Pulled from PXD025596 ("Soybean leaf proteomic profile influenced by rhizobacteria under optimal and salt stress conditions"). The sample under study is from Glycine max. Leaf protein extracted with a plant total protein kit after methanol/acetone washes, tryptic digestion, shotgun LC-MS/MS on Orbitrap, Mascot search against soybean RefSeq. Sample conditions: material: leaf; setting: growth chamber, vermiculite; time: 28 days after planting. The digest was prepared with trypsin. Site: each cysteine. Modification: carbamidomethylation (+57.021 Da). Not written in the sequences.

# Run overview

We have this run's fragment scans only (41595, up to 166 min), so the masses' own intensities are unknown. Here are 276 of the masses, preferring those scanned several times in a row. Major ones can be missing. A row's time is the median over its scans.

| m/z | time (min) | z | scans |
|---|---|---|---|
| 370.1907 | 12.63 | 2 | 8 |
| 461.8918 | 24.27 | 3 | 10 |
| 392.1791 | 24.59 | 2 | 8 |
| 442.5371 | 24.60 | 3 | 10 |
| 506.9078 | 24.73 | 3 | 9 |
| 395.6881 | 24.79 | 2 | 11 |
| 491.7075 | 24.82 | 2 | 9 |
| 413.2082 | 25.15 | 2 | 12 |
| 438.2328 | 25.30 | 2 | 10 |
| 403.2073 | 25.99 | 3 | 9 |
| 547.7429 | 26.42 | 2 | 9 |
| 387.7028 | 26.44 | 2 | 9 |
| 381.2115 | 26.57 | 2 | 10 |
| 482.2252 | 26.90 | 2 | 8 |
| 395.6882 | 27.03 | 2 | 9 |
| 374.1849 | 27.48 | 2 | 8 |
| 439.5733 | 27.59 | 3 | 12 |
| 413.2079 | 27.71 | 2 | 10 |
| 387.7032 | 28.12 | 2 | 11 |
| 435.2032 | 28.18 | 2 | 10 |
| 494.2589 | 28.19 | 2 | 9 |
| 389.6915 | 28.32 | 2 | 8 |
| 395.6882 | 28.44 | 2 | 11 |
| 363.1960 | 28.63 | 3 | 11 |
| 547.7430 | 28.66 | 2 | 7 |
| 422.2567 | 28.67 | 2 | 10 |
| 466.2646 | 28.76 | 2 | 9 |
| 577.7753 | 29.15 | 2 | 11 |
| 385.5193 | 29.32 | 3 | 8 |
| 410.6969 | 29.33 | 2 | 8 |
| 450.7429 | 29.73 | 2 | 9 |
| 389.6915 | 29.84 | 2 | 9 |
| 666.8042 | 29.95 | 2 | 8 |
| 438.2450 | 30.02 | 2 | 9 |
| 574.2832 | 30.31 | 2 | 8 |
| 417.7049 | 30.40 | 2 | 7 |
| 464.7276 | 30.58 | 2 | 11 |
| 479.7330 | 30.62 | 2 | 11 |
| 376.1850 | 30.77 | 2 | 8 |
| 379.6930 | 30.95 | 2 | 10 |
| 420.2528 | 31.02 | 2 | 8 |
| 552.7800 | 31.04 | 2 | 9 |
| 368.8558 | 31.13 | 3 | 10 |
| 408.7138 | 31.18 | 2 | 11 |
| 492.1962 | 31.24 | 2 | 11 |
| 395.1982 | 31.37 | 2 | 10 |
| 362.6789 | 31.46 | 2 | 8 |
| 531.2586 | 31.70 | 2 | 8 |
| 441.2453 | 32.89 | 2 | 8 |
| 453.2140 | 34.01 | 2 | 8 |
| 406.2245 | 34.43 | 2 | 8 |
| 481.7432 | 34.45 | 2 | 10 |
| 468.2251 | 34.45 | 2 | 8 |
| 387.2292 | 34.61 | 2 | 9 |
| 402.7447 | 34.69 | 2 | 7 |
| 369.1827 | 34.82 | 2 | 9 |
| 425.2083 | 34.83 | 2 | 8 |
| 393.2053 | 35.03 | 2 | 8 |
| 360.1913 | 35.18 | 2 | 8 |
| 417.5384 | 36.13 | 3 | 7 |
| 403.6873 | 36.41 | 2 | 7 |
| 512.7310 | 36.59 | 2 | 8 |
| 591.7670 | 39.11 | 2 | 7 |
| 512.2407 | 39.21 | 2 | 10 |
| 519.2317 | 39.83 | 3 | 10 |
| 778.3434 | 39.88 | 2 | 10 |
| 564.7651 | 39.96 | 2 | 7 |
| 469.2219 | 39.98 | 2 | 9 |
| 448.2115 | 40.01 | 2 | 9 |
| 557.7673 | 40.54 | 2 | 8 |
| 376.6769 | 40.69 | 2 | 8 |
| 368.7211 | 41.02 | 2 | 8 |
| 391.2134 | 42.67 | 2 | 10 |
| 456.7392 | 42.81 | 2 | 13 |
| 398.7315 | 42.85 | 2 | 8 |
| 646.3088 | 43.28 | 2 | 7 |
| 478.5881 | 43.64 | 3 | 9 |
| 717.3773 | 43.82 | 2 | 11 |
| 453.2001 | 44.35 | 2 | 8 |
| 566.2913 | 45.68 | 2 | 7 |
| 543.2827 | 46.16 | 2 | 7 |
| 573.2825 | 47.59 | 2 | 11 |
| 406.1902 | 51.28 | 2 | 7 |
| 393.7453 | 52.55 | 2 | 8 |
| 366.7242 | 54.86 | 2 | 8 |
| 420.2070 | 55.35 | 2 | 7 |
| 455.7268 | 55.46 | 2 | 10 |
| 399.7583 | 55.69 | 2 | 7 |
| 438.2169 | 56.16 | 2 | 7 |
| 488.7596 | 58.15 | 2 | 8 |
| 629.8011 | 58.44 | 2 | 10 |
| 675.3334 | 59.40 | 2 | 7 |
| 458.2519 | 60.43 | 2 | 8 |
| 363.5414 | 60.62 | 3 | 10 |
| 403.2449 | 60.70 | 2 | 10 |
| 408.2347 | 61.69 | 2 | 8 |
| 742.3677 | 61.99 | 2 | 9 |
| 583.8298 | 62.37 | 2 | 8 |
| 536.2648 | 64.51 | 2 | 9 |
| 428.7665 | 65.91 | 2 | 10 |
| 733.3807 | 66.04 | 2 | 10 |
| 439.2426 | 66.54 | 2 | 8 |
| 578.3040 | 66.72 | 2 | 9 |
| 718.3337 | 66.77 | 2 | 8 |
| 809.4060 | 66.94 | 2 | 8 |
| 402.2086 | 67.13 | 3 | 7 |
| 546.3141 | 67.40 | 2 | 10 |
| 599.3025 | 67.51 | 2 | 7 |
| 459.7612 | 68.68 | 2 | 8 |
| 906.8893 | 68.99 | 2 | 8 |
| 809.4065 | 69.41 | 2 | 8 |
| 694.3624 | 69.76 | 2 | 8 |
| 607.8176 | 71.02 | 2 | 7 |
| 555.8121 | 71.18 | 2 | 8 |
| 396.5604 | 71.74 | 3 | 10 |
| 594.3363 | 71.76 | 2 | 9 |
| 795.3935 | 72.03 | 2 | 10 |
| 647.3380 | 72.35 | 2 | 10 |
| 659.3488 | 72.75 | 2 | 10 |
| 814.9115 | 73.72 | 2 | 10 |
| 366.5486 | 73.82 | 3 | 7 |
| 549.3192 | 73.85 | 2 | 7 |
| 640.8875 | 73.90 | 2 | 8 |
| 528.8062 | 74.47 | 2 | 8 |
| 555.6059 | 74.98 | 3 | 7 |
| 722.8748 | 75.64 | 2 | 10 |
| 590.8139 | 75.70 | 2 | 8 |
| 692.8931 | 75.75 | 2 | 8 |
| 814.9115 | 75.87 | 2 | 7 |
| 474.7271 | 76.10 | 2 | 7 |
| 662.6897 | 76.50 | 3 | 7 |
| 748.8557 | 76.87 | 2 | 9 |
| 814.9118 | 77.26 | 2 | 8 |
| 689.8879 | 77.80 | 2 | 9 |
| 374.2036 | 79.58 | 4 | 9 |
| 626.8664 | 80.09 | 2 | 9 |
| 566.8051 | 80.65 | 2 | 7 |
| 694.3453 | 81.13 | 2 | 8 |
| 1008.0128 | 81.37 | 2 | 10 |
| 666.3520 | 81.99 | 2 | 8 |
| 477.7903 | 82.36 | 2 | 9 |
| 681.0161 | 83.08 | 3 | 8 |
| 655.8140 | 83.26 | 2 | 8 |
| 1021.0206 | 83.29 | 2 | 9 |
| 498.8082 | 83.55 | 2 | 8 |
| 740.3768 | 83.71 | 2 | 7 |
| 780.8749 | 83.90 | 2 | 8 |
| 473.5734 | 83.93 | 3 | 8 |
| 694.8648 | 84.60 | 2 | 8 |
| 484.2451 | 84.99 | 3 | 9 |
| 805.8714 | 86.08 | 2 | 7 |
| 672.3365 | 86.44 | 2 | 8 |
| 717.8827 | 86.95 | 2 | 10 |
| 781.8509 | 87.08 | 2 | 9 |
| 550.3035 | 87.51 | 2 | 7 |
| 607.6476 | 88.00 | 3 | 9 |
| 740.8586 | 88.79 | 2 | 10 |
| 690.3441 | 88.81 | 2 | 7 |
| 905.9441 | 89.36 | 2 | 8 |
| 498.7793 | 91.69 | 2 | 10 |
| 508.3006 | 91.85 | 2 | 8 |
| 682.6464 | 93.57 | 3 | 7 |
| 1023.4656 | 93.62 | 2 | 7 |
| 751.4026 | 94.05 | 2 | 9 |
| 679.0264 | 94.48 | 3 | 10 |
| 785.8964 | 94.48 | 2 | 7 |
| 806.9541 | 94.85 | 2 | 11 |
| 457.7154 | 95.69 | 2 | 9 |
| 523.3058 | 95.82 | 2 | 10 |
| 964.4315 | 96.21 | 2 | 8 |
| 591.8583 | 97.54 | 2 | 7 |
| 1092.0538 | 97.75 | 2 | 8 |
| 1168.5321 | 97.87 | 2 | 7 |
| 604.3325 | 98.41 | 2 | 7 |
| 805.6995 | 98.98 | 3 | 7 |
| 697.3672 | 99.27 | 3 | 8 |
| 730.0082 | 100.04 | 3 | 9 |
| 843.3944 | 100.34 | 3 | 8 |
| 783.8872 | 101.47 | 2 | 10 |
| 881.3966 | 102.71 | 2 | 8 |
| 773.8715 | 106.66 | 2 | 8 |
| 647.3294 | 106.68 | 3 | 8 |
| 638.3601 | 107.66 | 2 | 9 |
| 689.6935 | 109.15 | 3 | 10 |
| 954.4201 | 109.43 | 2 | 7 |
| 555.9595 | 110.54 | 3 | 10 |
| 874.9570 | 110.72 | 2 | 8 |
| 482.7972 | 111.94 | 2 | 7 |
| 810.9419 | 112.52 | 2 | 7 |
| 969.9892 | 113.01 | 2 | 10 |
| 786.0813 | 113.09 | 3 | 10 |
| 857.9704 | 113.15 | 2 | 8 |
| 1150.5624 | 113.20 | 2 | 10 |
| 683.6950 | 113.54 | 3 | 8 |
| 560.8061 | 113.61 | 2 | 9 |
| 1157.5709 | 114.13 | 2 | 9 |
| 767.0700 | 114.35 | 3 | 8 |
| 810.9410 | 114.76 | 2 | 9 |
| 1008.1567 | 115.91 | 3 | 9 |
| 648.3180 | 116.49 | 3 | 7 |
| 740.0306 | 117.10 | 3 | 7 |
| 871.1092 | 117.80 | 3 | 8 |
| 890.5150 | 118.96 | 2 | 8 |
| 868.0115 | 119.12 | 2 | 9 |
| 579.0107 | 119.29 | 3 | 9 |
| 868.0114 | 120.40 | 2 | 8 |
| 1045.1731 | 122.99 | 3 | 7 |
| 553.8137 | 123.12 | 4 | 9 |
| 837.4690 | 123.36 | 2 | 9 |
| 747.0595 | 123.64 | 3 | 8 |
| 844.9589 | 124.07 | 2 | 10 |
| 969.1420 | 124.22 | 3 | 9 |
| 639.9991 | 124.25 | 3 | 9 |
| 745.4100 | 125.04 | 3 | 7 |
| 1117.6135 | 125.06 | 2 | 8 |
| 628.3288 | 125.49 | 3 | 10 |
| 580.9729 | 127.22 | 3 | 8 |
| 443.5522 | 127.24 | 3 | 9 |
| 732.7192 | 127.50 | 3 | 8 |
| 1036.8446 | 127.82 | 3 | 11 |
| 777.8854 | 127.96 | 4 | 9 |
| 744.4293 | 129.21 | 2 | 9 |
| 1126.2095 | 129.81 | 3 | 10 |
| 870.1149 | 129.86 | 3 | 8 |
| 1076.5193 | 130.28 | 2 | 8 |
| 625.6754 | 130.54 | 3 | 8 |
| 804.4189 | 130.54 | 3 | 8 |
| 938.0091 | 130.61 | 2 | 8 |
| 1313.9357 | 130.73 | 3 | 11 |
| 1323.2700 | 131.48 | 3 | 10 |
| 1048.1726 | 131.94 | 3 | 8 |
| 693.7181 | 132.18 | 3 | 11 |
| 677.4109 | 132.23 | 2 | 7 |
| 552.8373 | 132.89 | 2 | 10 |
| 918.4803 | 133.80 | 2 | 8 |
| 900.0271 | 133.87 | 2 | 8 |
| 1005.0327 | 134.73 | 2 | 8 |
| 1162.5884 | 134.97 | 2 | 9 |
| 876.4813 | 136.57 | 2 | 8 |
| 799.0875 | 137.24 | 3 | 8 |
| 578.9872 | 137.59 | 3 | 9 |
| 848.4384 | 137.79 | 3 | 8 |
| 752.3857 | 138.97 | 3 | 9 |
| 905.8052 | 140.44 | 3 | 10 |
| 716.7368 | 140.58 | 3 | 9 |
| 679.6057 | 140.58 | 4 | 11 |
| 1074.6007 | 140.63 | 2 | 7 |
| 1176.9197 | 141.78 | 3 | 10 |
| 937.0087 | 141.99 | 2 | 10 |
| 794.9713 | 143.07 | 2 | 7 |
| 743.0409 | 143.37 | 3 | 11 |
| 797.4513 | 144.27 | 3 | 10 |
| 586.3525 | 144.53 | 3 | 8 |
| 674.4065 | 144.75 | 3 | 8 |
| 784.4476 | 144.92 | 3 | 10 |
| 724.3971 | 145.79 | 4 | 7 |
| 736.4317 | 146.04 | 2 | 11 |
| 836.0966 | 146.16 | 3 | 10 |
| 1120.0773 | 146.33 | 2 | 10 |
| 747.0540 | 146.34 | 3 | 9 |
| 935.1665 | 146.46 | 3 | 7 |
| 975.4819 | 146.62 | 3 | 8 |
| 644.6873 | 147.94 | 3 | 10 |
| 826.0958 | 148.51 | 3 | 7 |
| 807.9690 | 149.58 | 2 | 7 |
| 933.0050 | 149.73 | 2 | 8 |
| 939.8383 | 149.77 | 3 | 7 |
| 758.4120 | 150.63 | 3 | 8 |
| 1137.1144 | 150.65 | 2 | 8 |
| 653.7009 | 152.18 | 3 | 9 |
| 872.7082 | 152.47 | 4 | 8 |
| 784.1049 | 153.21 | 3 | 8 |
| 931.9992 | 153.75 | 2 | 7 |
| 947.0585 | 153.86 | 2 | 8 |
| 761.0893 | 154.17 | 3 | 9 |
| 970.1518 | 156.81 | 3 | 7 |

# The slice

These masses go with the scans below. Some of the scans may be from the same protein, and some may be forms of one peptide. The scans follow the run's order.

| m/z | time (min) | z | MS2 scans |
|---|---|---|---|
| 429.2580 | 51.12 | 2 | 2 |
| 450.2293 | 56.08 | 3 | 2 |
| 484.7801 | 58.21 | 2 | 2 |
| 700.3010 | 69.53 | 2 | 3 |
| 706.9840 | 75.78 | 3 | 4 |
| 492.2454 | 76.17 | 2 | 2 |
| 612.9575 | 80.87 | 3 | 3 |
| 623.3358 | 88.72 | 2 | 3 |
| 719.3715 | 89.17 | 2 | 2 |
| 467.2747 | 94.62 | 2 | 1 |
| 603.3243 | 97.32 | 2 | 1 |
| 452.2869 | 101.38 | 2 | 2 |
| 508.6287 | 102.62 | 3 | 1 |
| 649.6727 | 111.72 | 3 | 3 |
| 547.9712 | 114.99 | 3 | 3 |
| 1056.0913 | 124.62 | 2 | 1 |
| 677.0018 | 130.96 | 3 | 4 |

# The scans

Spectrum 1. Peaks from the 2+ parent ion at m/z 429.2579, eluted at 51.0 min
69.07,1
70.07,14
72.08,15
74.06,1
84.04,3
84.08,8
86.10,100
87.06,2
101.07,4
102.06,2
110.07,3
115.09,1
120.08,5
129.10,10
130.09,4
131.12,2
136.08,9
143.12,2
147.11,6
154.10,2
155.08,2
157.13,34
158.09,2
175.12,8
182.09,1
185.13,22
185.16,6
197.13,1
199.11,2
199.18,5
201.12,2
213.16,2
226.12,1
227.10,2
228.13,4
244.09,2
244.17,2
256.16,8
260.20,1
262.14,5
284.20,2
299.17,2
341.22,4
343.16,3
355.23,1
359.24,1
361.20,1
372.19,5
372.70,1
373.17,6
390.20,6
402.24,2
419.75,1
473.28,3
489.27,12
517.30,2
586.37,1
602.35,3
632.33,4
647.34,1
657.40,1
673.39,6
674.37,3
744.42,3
Peak annotations:
y1: 147.11
y2: 262.14
y3: 390.20
y4: 489.27
y5: 602.35
y6: 673.39
y7: 744.42
b2: 185.13
b3: 256.16
y1-H2O: 129.10
y1-NH3: 130.09
y3-H2O: 372.19
y3-NH3: 373.17
a2: 157.13
int. IV-CO: 185.16
int. IV: 213.16
int. VQ: 228.13
int. QD: 244.09
int. AIV: 284.20
int. IVQ: 341.22
int. VQD: 343.16
int. AAIV: 355.23
imm V: 72.08
imm Q-NH3: 84.04
imm K-NH3: 84.08
imm L/I: 86.10
imm Q: 101.07
Candidate sequences:
1) LAAIVQDK - 99%
Source protein: Aldose 1-epimerase (LOC100798975, I1L5Z2)

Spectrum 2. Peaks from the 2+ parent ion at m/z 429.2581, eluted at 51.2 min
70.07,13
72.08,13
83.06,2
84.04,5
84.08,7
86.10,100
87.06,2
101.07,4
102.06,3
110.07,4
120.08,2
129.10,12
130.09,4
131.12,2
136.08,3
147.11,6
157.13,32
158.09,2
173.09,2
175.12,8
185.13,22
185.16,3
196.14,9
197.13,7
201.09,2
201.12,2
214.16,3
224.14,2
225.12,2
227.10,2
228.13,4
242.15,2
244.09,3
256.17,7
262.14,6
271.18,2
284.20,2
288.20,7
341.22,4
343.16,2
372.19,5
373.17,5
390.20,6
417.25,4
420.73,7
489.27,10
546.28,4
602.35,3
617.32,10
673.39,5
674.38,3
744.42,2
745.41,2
Same precursor as scan 1 and at about the same time. Recurring here: that scan's b3, y1, y2, y3, y4, y5, y6 and y7.
Peak annotations:
y1: 147.11
y2: 262.14
y3: 390.20
y4: 489.27
y5: 602.35
y6: 673.39
y7: 744.42
b2: 185.13
b3: 256.17
y1-H2O: 129.10
y1-NH3: 130.09
y3-H2O: 372.19
y3-NH3: 373.17
a2: 157.13
int. VQ: 228.13
int. QD: 244.09
int. AIV: 284.20
int. IVQ: 341.22
int. VQD: 343.16
imm V: 72.08
imm Q-NH3: 84.04
imm K-NH3: 84.08
imm L/I: 86.10
imm Q: 101.07
Candidate sequences:
1) LAAIVQDK - 99%
Source protein: Aldose 1-epimerase (LOC100798975, I1L5Z2)

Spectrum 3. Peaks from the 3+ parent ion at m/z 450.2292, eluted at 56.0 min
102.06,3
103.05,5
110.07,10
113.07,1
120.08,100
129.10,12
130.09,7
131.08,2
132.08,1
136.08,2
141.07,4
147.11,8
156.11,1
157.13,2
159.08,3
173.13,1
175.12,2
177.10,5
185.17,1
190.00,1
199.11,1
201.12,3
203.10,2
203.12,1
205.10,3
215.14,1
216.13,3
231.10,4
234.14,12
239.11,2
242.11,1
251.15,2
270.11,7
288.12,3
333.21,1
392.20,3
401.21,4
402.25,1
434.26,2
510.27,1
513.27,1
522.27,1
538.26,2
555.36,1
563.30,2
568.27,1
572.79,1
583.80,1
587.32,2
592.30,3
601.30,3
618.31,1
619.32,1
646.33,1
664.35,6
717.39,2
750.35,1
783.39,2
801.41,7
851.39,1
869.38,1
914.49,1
Peak annotations:
y1: 147.11
y2: 234.14
y3: 333.21
y4: 434.26
y5: 563.30
y6: 664.35
y7: 801.41
y7++: 401.21
y8: 914.49
y9++: 522.27
y10++: 572.79
y11++: 601.30
b2: 205.10
y1-H2O: 129.10
y1-NH3: 130.09
y2-H2O: 216.13
y6-H2O: 646.33
y7-H2O: 783.39
y7-H2O++: 392.20
y9-H2O++: 513.27
y11-H2O++: 592.30
a2: 177.10
int. GT-CO: 131.08
int. GT-H2O: 141.07
int. GT: 159.08
int. TV-CO: 173.13
int. TV: 201.12
int. TE-CO: 203.10
int. TE: 231.10
int. HT: 239.11
int. IH: 251.15
int. GTE-H2O: 270.11
int. GTE: 288.12
imm E: 102.06
imm H: 110.07
imm F: 120.08
Candidate sequences:
1) FGTEIHTETVSK - 99%
Source protein: Thioredoxin reductase (LOC100790557, K7LNQ6)

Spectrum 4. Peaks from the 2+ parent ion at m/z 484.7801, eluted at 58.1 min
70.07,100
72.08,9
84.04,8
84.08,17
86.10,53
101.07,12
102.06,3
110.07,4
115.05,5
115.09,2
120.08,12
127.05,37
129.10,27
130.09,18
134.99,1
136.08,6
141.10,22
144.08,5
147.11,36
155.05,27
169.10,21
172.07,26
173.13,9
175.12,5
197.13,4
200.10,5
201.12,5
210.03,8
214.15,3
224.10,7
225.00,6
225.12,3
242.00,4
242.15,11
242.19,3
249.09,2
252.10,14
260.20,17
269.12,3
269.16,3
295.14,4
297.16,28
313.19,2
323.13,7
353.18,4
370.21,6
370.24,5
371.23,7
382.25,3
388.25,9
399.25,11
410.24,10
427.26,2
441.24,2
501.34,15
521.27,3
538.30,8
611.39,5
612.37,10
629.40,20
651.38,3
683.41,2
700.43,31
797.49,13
Peak annotations:
y1: 147.11
y2: 260.20
y3: 388.25
y4: 501.34
y5: 629.40
y6: 700.43
y7: 797.49
y7++: 399.25
b2: 172.07
b3: 269.12
y1-H2O: 129.10
y1-NH3: 130.09
y2-H2O: 242.19
y3-H2O: 370.24
y3-NH3: 371.23
y5-NH3: 612.37
y6-NH3: 683.41
b2-NH3: 155.05
b3-NH3: 252.10
b4-NH3: 323.13
a2: 144.08
int. PA-CO: 141.10
int. PA: 169.10
int. AQ: 200.10
int. QI-CO: 214.15
int. QI: 242.15
int. PAQ: 297.16
int. AQI: 313.19
int. QIQ: 370.21
int. PAQI: 410.24
int. AQIQ: 441.24
int. PAQIQ: 538.30
int. PAQIQL: 651.38
imm P: 70.07
imm Q-NH3: 84.04
imm K-NH3: 84.08
imm L/I: 86.10
imm Q: 101.07
Candidate sequences:
1) GNPAQIQLK - 99%
Source protein: AB hydrolase-1 domain-containing protein (LOC100793646, I1KVG4)

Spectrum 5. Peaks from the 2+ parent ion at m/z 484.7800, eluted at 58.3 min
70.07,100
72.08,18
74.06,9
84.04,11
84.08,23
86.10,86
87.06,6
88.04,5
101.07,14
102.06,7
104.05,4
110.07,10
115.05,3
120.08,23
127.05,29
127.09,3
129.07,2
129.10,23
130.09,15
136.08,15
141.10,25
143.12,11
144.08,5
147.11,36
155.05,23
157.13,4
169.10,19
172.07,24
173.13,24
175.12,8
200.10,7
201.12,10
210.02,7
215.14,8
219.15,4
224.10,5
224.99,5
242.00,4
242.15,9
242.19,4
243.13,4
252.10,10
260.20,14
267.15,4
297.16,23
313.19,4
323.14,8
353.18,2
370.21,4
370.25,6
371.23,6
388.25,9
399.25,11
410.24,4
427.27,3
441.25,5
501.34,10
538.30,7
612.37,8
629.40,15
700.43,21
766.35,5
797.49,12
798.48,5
The same precursor as scan 4 and at about the same time. Shared peaks include that scan's y1, y2, y3, y4, y5, y6, y7 and y7++.
Peak annotations:
y1: 147.11
y2: 260.20
y3: 388.25
y4: 501.34
y5: 629.40
y6: 700.43
y7: 797.49
y7++: 399.25
b2: 172.07
y1-H2O: 129.10
y1-NH3: 130.09
y2-H2O: 242.19
y3-H2O: 370.25
y3-NH3: 371.23
y5-NH3: 612.37
b2-NH3: 155.05
b3-NH3: 252.10
b4-NH3: 323.14
a2: 144.08
int. PA-CO: 141.10
int. PA: 169.10
int. AQ: 200.10
int. QI: 242.15
int. PAQ: 297.16
int. AQI: 313.19
int. QIQ: 370.21
int. PAQI: 410.24
int. AQIQ: 441.25
int. PAQIQ: 538.30
imm P: 70.07
imm Q-NH3: 84.04
imm K-NH3: 84.08
imm L/I: 86.10
imm N: 87.06
imm Q: 101.07
Candidate sequences:
1) GNPAQIQLK - 99%
Source protein: AB hydrolase-1 domain-containing protein (LOC100793646, I1KVG4)

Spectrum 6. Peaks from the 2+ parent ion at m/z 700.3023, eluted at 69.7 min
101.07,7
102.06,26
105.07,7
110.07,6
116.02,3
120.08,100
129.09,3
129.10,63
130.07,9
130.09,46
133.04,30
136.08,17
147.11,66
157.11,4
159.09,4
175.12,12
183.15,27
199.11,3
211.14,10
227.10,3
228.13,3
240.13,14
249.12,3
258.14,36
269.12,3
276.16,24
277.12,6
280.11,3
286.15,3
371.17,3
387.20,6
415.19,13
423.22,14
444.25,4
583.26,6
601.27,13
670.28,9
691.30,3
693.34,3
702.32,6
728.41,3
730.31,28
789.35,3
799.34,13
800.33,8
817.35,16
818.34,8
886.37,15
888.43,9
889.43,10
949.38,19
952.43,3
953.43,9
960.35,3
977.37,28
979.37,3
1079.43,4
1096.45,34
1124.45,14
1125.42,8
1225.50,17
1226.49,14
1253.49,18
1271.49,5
Peak annotations:
y1: 147.11
y2: 276.16
y3: 423.22
y4: 583.26
y5: 670.28
y6: 799.34
b2: 286.15
b3: 415.19
b4: 601.27
b5: 730.31
b6: 817.35
b7: 977.37
b8: 1124.45
b9: 1253.49
y1-H2O: 129.10
y1-NH3: 130.09
y2-H2O: 258.14
y8-H2O: 1096.45
b2-NH3: 269.12
b6-NH3: 800.33
b7-NH3: 960.35
a3: 387.20
a5: 702.32
a7: 949.38
a9: 1225.50
parent-H2O++: 691.30
int. FE-CO: 249.12
int. FE: 277.12
imm E: 102.06
imm F: 120.08
imm C(cam): 133.04
imm W: 159.09
Candidate sequences:
1) REEWESCFEK - 99%
Source protein: Gamma-interferon-inducible lysosomal thiol reductase (C6TCF1)

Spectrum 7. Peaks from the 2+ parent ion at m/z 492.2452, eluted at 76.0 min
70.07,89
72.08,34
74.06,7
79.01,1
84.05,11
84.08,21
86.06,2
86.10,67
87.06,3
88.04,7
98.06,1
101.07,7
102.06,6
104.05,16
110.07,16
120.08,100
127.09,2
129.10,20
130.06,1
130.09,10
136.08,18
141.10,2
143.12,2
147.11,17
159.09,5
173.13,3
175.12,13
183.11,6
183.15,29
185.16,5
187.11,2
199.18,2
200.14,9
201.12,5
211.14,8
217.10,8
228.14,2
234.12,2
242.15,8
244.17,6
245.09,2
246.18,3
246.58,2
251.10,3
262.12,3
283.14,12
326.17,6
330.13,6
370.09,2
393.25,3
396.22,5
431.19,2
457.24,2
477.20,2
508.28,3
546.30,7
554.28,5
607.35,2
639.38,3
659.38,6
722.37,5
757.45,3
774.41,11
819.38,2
Peak annotations:
y1: 147.11
y2: 246.18
y3: 393.25
y4: 508.28
y5: 607.35
y6: 722.37
b2: 262.12
y1-H2O: 129.10
y1-NH3: 130.09
b2-NH3: 245.09
b7-H2O: 819.38
a2: 234.12
int. DVD: 330.13
int. DVDF: 477.20
imm V: 72.08
imm K-NH3: 84.08
imm N: 87.06
imm D: 88.04
imm F: 120.08
Candidate sequences:
1) FNDVDFVK - 99%
Source protein: Thioredoxin domain-containing protein (LOC100527508, I1N4A4)

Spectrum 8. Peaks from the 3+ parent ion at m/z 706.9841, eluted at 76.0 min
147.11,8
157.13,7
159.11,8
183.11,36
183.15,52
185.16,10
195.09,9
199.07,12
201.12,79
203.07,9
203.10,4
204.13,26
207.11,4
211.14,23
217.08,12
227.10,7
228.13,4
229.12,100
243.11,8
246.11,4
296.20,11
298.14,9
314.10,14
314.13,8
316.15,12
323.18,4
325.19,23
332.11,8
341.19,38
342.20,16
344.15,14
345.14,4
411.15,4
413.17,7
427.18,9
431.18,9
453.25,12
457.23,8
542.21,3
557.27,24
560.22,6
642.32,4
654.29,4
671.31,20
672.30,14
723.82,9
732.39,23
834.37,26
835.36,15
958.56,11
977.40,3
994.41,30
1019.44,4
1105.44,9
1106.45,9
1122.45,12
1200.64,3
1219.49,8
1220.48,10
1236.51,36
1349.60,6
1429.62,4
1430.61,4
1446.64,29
Peak annotations:
y1: 147.11
y2: 204.13
y3: 341.19
y5: 557.27
y6: 671.31
y7: 834.37
y8: 994.41
y10: 1236.51
y12: 1446.64
y12++: 723.82
b2: 229.12
b3: 342.20
b4: 457.23
y3-H2O: 323.18
y9-NH3: 1105.44
y12-NH3: 1429.62
b12-H2O: 1430.61
a2: 201.12
int. PI-CO: 183.15
int. HG: 195.09
int. SE-H2O: 199.07
int. DS: 203.07
int. PI: 211.14
int. SE: 217.08
int. EP: 227.10
int. IN: 228.13
int. NQ: 243.11
int. LDS-H2O: 298.14
int. DSE-H2O: 314.10
int. SEP: 314.13
int. LDS: 316.15
int. PIN: 325.19
int. DSE: 332.11
int. DLD: 344.15
int. DLDS: 431.18
int. PINQ: 453.25
y9-NH3 iso1: 1106.45
Candidate sequences:
1) LDLDSEPINQCYNSEHGK - 99%
Source protein: Gamma-interferon-inducible lysosomal thiol reductase (C6TCF1)

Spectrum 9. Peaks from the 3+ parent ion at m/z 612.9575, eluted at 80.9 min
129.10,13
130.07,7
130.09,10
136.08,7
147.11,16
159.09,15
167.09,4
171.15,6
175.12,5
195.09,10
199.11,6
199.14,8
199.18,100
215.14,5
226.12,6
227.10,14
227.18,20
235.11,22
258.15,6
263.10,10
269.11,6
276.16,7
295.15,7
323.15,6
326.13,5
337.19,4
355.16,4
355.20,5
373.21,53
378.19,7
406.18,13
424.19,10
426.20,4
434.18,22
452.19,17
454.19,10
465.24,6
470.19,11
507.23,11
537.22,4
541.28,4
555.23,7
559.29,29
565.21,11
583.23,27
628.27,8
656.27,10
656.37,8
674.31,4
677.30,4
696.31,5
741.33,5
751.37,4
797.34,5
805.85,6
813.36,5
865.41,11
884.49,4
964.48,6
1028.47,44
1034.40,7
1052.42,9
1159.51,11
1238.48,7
Peak annotations:
y1: 147.11
y2: 276.16
y3: 373.21
y4: 559.29
y5: 674.31
y8: 1028.47
y9: 1159.51
y11++: 677.30
y13++: 741.33
y14++: 805.85
b2: 227.18
y1-H2O: 129.10
y1-NH3: 130.09
y2-H2O: 258.15
y3-H2O: 355.20
y4-H2O: 541.28
y14-NH3++: 797.34
a2: 199.18
int. GH-CO: 167.09
int. GH: 195.09
int. PE-CO: 199.11
int. PQ: 226.12
int. PE: 227.10
int. HM: 269.11
int. GAGH: 323.15
int. GHM: 326.13
int. PQE: 355.16
int. PQED: 470.19
int. PQEDW: 656.27
imm W: 159.09
Candidate sequences:
1) LIEGAGHMPQEDWPEK - 99%
Source protein: AB hydrolase-1 domain-containing protein (LOC100793646, I1KVG4)

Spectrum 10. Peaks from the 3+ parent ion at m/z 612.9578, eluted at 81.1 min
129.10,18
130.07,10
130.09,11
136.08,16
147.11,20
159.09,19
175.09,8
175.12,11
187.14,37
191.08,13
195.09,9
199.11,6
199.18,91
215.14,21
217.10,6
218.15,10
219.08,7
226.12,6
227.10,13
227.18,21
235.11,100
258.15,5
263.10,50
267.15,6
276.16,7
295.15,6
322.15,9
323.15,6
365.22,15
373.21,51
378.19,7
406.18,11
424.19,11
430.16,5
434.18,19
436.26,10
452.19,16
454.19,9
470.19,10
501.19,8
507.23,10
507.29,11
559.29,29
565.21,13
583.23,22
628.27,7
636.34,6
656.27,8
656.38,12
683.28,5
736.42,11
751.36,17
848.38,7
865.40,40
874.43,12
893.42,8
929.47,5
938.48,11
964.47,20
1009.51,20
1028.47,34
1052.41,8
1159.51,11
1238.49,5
Same precursor as scan 9 and at about the same time. Recurring here: that scan's b2, y1, y2, y3, y4, y8 and y9.
Peak annotations:
y1: 147.11
y2: 276.16
y3: 373.21
y4: 559.29
y8: 1028.47
y9: 1159.51
b2: 227.18
y1-H2O: 129.10
y1-NH3: 130.09
y2-H2O: 258.15
a2: 199.18
int. GAGH: 323.15
int. PQED: 470.19
int. PQEDW: 656.27
imm W: 159.09
Candidate sequences:
1) LIEGAGHMPQEDWPEK - 90%
Source protein: AB hydrolase-1 domain-containing protein (LOC100793646, I1KVG4)

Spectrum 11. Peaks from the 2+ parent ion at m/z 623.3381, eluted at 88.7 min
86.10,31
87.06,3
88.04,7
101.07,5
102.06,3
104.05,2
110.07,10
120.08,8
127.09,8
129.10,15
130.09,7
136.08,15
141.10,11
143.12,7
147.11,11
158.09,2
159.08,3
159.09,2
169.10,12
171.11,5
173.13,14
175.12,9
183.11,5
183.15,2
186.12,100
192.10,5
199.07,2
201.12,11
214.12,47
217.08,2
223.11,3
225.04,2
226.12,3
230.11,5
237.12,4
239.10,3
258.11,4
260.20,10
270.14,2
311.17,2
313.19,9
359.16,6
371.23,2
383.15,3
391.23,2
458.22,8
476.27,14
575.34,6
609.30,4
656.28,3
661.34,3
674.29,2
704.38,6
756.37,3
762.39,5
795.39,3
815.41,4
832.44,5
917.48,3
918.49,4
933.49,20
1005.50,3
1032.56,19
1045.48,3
Peak annotations:
y1: 147.11
y2: 260.20
y4: 476.27
y5: 575.34
y6: 704.38
y7: 832.44
y8: 933.49
y9: 1032.56
b2: 214.12
b3: 313.19
y1-H2O: 129.10
y1-NH3: 130.09
y3-H2O: 371.23
y7-NH3: 815.41
a1: 87.06
a2: 186.12
int. VT-CO: 173.13
int. VT-H2O: 183.11
int. SE-H2O: 199.07
int. VT: 201.12
int. SE: 217.08
int. TQ: 230.11
int. QE: 258.11
int. TQE: 359.16
int. VTQE: 458.22
imm L/I: 86.10
imm Q: 101.07
imm E: 102.06
Candidate sequences:
1) NVVTQEVSELK - 99%
Source protein: Thioredoxin reductase (LOC100790557, K7LNQ6)

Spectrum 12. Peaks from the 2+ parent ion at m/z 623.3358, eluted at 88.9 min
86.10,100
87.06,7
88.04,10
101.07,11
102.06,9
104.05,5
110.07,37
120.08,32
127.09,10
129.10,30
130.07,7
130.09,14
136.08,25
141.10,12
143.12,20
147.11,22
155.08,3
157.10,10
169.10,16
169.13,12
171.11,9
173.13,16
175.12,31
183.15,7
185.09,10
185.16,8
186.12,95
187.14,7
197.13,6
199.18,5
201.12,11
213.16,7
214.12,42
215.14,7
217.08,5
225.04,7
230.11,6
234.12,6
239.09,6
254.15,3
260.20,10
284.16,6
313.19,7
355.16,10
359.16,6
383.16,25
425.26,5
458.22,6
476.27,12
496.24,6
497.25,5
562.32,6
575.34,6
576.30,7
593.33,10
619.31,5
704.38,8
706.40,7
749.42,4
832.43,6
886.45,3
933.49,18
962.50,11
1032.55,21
The same precursor as scan 11 and at about the same time. Shared peaks include scan 11's y1, y2, y4, y5, y6, y7, y8 and y9.
Peak annotations:
y1: 147.11
y2: 260.20
y4: 476.27
y5: 575.34
y6: 704.38
y7: 832.43
y8: 933.49
y9: 1032.55
b2: 214.12
b3: 313.19
y1-H2O: 129.10
y1-NH3: 130.09
a1: 87.06
a2: 186.12
int. VT-CO: 173.13
int. VT: 201.12
int. SE: 217.08
int. TQ: 230.11
int. TQE: 359.16
int. VTQE: 458.22
imm L/I: 86.10
imm Q: 101.07
imm E: 102.06
Candidate sequences:
1) NVVTQEVSELK - 99%
Source protein: Thioredoxin reductase (LOC100790557, K7LNQ6)

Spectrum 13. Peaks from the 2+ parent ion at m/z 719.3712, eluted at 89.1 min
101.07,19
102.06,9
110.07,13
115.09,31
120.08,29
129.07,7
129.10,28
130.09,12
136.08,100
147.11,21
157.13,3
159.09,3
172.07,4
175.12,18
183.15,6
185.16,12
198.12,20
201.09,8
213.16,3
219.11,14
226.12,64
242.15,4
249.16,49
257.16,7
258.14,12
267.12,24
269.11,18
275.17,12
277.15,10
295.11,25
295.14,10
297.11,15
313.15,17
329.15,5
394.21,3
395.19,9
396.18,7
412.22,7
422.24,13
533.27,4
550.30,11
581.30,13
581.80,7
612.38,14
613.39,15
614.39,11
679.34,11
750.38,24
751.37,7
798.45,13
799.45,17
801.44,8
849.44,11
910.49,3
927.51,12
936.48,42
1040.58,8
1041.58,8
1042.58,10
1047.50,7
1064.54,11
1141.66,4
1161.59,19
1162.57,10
Peak annotations:
y1: 147.11
y2: 275.17
y3: 422.24
y4: 550.30
y5: 679.34
y6: 750.38
y7: 849.44
y8: 936.48
y9: 1064.54
y10: 1161.59
y10++: 581.30
b2: 277.15
y1-H2O: 129.10
y1-NH3: 130.09
y2-H2O: 257.16
y2-NH3: 258.14
y4-NH3: 533.27
y9-NH3: 1047.50
a2: 249.16
int. PQ-CO: 198.12
int. AE: 201.09
int. PQ: 226.12
int. PQS-H2O: 295.14
int. PQS: 313.15
int. AEQ: 329.15
int. PQSV: 412.22
imm Q: 101.07
imm E: 102.06
imm F: 120.08
imm Y: 136.08
Candidate sequences:
1) YLPQSVAEQFQK - 99%
Source protein: AB hydrolase-1 domain-containing protein (LOC100793646, I1KVG4)

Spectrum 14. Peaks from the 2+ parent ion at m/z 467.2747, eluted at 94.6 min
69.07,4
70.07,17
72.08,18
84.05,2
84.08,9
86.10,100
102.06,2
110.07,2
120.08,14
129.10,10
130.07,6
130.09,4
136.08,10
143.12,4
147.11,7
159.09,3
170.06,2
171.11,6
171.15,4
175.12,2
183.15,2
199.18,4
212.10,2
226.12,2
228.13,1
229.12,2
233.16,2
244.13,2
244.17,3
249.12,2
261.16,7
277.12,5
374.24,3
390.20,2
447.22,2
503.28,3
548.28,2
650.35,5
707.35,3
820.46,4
Peak annotations:
y1: 147.11
y2: 261.16
y3: 374.24
y4: 503.28
y5: 650.35
y7: 820.46
b2: 171.11
y1-H2O: 129.10
y1-NH3: 130.09
y2-NH3: 244.13
a2: 143.12
int. LN: 228.13
int. FE-CO: 249.12
int. FE: 277.12
int. IFE: 390.20
int. GIFE: 447.22
imm E-H2O: 84.05
imm K-NH3: 84.08
imm L/I: 86.10
imm E: 102.06
imm F: 120.08
Candidate sequences:
1) IGIFELNK - 99%
Source protein: Aldose 1-epimerase (LOC100798975, I1L5Z2)

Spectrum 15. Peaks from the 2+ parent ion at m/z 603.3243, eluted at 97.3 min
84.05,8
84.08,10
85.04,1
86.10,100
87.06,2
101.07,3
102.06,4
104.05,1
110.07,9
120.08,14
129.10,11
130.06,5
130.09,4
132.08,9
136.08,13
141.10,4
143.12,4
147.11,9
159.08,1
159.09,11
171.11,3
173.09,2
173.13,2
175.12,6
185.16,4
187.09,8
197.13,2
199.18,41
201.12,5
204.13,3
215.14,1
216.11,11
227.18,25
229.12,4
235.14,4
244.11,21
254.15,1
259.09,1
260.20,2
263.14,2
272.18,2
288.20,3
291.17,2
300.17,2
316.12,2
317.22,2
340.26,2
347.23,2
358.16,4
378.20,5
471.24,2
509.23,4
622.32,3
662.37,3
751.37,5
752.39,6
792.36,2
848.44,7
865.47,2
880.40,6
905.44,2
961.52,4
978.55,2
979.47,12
Peak annotations:
y1: 147.11
y3: 291.17
y4: 378.20
y5: 509.23
y6: 622.32
y7: 751.37
y8: 880.40
y9: 979.47
b2: 227.18
y1-H2O: 129.10
y1-NH3: 130.09
a2: 199.18
int. VE-CO: 201.12
int. VE: 229.12
int. EE: 259.09
int. VEE: 358.16
int. IVEE: 471.24
imm E-H2O: 84.05
imm K-NH3: 84.08
imm L/I: 86.10
imm E: 102.06
imm M: 104.05
Candidate sequences:
1) LIVEEIMSGSK - 50%
2) IIVEEIMSGSK - 50%
The I/L forms fit the peaks equally well.
Source protein: Uncharacterized protein (LOC100800634, I1K2M9)

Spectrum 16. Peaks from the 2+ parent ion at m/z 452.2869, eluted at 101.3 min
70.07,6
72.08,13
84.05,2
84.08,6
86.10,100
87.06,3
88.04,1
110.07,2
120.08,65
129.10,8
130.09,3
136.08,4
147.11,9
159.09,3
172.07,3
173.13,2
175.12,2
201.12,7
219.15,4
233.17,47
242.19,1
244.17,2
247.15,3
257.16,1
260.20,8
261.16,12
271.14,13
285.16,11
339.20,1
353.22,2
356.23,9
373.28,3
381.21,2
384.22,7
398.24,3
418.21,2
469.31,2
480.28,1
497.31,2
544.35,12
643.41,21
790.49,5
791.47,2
Peak annotations:
y1: 147.11
y2: 260.20
y3: 373.28
y4++: 244.17
y6: 643.41
y7: 790.49
b2: 261.16
y1-H2O: 129.10
y1-NH3: 130.09
y2-H2O: 242.19
y4-H2O: 469.31
a2: 233.17
int. GVN: 271.14
int. GVNI: 384.22
int. FGVN: 418.21
imm V: 72.08
imm K-NH3: 84.08
imm L/I: 86.10
imm N: 87.06
imm F: 120.08
Candidate sequences:
1) LFGVNILK - 50%
2) LFGVNLLK - 50%
The I/L forms fit the peaks equally well.
Source protein: Uncharacterized protein (LOC100801107, I1JDW7)

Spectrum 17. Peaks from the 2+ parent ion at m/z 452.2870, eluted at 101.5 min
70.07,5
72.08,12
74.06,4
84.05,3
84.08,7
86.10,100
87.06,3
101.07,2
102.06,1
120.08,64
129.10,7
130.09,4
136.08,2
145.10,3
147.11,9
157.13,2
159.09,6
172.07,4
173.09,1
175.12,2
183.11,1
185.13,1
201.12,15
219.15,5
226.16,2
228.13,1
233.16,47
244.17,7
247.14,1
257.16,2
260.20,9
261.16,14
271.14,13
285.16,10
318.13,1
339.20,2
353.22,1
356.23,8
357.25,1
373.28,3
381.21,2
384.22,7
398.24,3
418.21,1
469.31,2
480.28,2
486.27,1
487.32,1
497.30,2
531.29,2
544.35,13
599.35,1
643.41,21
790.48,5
Peak annotations:
y1: 147.11
y2: 260.20
y3: 373.28
y4: 487.32
y4++: 244.17
y6: 643.41
y7: 790.48
b2: 261.16
b5: 531.29
y1-H2O: 129.10
y1-NH3: 130.09
y4-H2O: 469.31
a2: 233.16
int. NI: 228.13
int. GVN: 271.14
int. GVNI: 384.22
int. FGVN: 418.21
imm V: 72.08
imm K-NH3: 84.08
imm L/I: 86.10
imm N: 87.06
imm F: 120.08
Candidate sequences:
1) LFGVNILK - 50%
2) LFGVNLLK - 50%
The I/L forms fit the peaks equally well.
Source protein: Uncharacterized protein (LOC100801107, I1JDW7)

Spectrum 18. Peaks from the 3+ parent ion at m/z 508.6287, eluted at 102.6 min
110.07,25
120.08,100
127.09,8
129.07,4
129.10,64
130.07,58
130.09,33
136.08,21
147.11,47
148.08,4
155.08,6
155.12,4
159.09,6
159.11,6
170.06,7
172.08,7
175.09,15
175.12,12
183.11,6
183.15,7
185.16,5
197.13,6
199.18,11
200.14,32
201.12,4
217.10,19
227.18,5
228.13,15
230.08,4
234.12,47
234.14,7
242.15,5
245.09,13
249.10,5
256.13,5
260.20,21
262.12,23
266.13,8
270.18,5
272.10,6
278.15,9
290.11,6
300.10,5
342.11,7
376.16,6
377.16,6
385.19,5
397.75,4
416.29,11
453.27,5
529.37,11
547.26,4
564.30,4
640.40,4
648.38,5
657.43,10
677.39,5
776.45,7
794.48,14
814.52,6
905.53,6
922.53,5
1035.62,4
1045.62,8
Peak annotations:
y1: 147.11
y2: 260.20
y4: 416.29
y5: 529.37
y6: 657.43
y7: 794.48
y7++: 397.75
y8: 922.53
y9: 1035.62
b2: 262.12
b3: 376.16
y1-H2O: 129.10
y1-NH3: 130.09
y6-NH3: 640.40
y8-NH3: 905.53
y8-NH3++: 453.27
b2-NH3: 245.09
a2: 234.12
int. II-CO: 199.18
int. NI-CO: 200.14
int. II: 227.18
int. NI: 228.13
int. IQ: 242.15
int. QH: 266.13
int. LGV: 270.18
imm H: 110.07
imm F: 120.08
Candidate sequences:
1) NFNIIQHQLGVLK - 99%
Source protein: Transferring glycosyl group transferase (GLYMA_05G199600, I1K570)

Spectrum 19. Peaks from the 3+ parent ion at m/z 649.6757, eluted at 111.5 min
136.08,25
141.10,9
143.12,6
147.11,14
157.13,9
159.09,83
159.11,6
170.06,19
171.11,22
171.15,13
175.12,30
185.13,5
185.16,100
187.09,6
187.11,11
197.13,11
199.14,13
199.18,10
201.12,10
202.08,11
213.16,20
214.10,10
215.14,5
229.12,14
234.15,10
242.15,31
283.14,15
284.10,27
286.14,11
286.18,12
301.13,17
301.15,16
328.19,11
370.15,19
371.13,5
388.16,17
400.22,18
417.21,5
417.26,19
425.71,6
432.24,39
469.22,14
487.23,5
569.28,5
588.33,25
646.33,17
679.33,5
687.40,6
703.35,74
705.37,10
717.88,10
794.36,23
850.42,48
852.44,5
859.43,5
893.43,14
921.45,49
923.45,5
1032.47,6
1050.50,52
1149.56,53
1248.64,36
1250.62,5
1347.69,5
Peak annotations:
y1: 175.12
y3: 417.26
y6: 646.33
y7: 703.35
y8: 850.42
y8++: 425.71
y9: 921.45
y10: 1050.50
y11: 1149.56
y12: 1248.64
y13: 1347.69
y14++: 717.88
b2: 213.16
y16-NH3++: 859.43
a2: 185.16
int. SV-CO: 159.11
int. VV-CO: 171.15
int. SV: 187.11
int. VV: 199.14
int. VE-CO: 201.12
int. NS: 202.08
int. VE: 229.12
int. NSV-H2O: 283.14
int. SVV: 286.18
int. WN: 301.13
int. NSV: 301.15
int. VVE: 328.19
int. WNS-H2O: 370.15
int. WNS: 388.16
int. NSVV: 400.22
int. WNSV: 487.23
imm W: 159.09
Candidate sequences:
1) VIWNSVVVEAFGGGDNKR - 99%
Source protein: Thioredoxin reductase (LOC100790557, K7LNQ6)

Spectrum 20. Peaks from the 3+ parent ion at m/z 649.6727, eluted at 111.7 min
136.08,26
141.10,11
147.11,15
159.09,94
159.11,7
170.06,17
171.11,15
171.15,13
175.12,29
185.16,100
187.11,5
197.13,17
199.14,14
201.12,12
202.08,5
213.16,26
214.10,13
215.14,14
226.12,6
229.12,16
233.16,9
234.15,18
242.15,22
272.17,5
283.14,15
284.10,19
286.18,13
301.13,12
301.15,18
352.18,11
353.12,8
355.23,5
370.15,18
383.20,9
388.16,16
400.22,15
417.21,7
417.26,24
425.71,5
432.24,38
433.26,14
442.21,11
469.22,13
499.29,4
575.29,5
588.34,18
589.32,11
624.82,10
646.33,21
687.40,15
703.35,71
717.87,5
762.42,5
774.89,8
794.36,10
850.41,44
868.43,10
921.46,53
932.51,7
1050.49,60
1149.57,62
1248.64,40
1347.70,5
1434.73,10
The same precursor as scan 19 and at about the same time. Recurring here: that scan's y8, y8++, y9, y10, y11, y12, y13 and y14++.
Peak annotations:
y1: 175.12
y3: 417.26
y6: 646.33
y7: 703.35
y7++: 352.18
y8: 850.41
y8++: 425.71
y9: 921.46
y10: 1050.49
y11: 1149.57
y11++: 575.29
y12: 1248.64
y12++: 624.82
y13: 1347.70
y14: 1434.73
y14++: 717.87
y15++: 774.89
b2: 213.16
a2: 185.16
int. SV-CO: 159.11
int. VV-CO: 171.15
int. SV: 187.11
int. VV: 199.14
int. VE-CO: 201.12
int. NS: 202.08
int. VE: 229.12
int. NSV-H2O: 283.14
int. SVV: 286.18
int. NSV: 301.15
int. WNS-H2O: 370.15
int. WNS: 388.16
int. NSVV: 400.22
imm W: 159.09
Candidate sequences:
1) VIWNSVVVEAFGGGDNKR - 99%
Source protein: Thioredoxin reductase (LOC100790557, K7LNQ6)

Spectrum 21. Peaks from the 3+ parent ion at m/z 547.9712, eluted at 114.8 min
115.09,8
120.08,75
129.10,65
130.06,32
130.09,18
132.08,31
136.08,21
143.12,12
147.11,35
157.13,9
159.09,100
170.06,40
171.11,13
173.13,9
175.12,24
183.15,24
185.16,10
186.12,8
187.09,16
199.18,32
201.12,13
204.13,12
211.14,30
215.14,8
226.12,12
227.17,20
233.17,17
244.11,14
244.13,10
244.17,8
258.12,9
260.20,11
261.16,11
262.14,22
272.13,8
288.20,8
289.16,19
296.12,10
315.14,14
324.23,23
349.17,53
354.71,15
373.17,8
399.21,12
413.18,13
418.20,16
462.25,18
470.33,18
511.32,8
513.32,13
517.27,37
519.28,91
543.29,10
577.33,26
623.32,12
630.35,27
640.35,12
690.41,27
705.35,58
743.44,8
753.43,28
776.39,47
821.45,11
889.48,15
Peak annotations:
y1: 147.11
y2: 262.14
y3: 349.17
y4: 462.25
y5: 519.28
y6: 705.35
y7: 776.39
y8: 889.48
b5: 640.35
b6: 753.43
y1-H2O: 129.10
y1-NH3: 130.09
y2-H2O: 244.13
b3-NH3: 413.18
b5-NH3: 623.32
parent++: 821.45
int. AWG: 315.14
int. PIL: 324.23
int. GLSD: 373.17
imm W: 159.09
Candidate sequences:
1) WDKPILLAWGLSDK - 99%
Source protein: AB hydrolase-1 domain-containing protein (LOC100793646, I1KVG4)

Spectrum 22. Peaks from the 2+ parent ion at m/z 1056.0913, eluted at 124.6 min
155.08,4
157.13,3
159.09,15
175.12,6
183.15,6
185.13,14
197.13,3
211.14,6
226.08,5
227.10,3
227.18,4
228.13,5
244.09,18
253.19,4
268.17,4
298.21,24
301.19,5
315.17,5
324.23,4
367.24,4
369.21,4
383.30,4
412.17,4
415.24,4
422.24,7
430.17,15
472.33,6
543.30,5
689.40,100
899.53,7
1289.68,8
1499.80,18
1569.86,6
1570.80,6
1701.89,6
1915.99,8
Peak annotations:
y3: 422.24
y6: 689.40
y8: 899.53
y12: 1289.68
y14: 1499.80
b2: 185.13
b3: 298.21
a2: 157.13
int. PG: 155.08
int. PL-CO: 183.15
int. PL: 211.14
int. IL: 227.18
int. LN: 228.13
int. IPG: 268.17
int. PGLFQ: 543.30
Candidate sequences:
1) LAILNSPLTDSSPIPGLFQK - 90%
Source protein: AB hydrolase-1 domain-containing protein (LOC100793646, I1KVG4)

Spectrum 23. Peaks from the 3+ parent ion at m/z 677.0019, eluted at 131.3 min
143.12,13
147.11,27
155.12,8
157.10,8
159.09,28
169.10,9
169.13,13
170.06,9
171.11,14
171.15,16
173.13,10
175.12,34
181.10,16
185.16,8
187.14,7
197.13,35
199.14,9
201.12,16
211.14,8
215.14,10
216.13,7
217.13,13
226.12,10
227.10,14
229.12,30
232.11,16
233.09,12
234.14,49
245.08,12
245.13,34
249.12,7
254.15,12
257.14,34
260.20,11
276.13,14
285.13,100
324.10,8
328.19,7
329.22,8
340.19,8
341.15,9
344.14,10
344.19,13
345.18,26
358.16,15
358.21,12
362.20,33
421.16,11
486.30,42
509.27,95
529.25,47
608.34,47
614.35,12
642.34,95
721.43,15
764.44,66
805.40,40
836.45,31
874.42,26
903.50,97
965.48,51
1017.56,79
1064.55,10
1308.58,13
Peak annotations:
y1: 147.11
y2: 234.14
y3: 362.20
y4: 509.27
y5: 608.34
y6: 721.43
y7: 836.45
y8: 965.48
y9: 1064.55
b2: 285.13
b4: 529.25
b5: 642.34
b6: 805.40
b10: 1308.58
y2-H2O: 216.13
y3-H2O: 344.19
y3-NH3: 345.18
a2: 257.14
int. VE-CO: 201.12
int. FP-CO: 217.13
int. VE: 229.12
int. ED: 245.08
int. FP: 245.13
int. FQ: 276.13
int. YC: 324.10
int. VED: 344.14
int. EDL: 358.16
int. PFI: 358.21
Candidate sequences:
1) HFPFIYCVEDLVFQSK - 99%
Source protein: Gamma-interferon-inducible lysosomal thiol reductase (C6TCF1)

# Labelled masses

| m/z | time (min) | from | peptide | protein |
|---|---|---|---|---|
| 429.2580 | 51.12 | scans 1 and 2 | LAAIVQDK | Aldose 1-epimerase (I1L5Z2) |
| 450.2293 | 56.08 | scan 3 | FGTEIHTETVSK | Thioredoxin reductase (K7LNQ6) |
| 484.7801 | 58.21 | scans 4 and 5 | GNPAQIQLK | AB hydrolase-1 domain-containing protein (I1KVG4) |
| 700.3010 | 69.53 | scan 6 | REEWESCFEK | Gamma-interferon-inducible lysosomal thiol reductase (C6TCF1) |
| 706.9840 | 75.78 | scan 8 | LDLDSEPINQCYNSEHGK | Gamma-interferon-inducible lysosomal thiol reductase (C6TCF1) |
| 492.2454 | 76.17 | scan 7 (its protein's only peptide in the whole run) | FNDVDFVK | Thioredoxin domain-containing protein (I1N4A4) (rests on one peptide) |
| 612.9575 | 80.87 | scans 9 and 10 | LIEGAGHMPQEDWPEK | AB hydrolase-1 domain-containing protein (I1KVG4) |
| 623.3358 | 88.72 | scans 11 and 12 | NVVTQEVSELK | Thioredoxin reductase (K7LNQ6) |
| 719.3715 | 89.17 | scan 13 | YLPQSVAEQFQK | AB hydrolase-1 domain-containing protein (I1KVG4) |
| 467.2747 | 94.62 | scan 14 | IGIFELNK | Aldose 1-epimerase (I1L5Z2) |
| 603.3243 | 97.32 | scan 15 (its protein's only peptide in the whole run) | LIVEEIMSGSK (I or L uncertain) | Uncharacterized protein (I1K2M9) (rests on one peptide) |
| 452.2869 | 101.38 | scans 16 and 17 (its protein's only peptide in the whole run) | LFGVNILK (I or L uncertain) | Uncharacterized protein (I1JDW7) (rests on one peptide) |
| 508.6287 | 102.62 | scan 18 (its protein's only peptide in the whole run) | NFNIIQHQLGVLK | Transferring glycosyl group transferase (I1K570) (rests on one peptide) |
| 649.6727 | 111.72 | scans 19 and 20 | VIWNSVVVEAFGGGDNKR | Thioredoxin reductase (K7LNQ6) |
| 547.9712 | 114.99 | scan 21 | WDKPILLAWGLSDK | AB hydrolase-1 domain-containing protein (I1KVG4) |
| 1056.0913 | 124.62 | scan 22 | LAILNSPLTDSSPIPGLFQK | AB hydrolase-1 domain-containing protein (I1KVG4) |
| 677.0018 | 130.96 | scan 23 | HFPFIYCVEDLVFQSK | Gamma-interferon-inducible lysosomal thiol reductase (C6TCF1) |

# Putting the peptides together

- Scans 1, 2 and 14: 2 peptides of Aldose 1-epimerase (LOC100798975, I1L5Z2). These scans cover residues 32-39 and 279-286 of its 371 residues.
- Scans 3, 11, 12, 19 and 20: 3 peptides of Thioredoxin reductase (LOC100790557, K7LNQ6). These scans cover residues 121-132, 250-267 and 276-286 of its 372 residues.
- Scans 4, 5, 9, 10, 13, 21 and 22: 5 peptides of AB hydrolase-1 domain-containing protein (LOC100793646, I1KVG4). These scans cover residues 221-240 and 316-366 of its 376 residues.
- Scans 6, 8 and 23: 3 peptides of Gamma-interferon-inducible lysosomal thiol reductase (C6TCF1). These scans cover residues 104-147 of its 241 residues.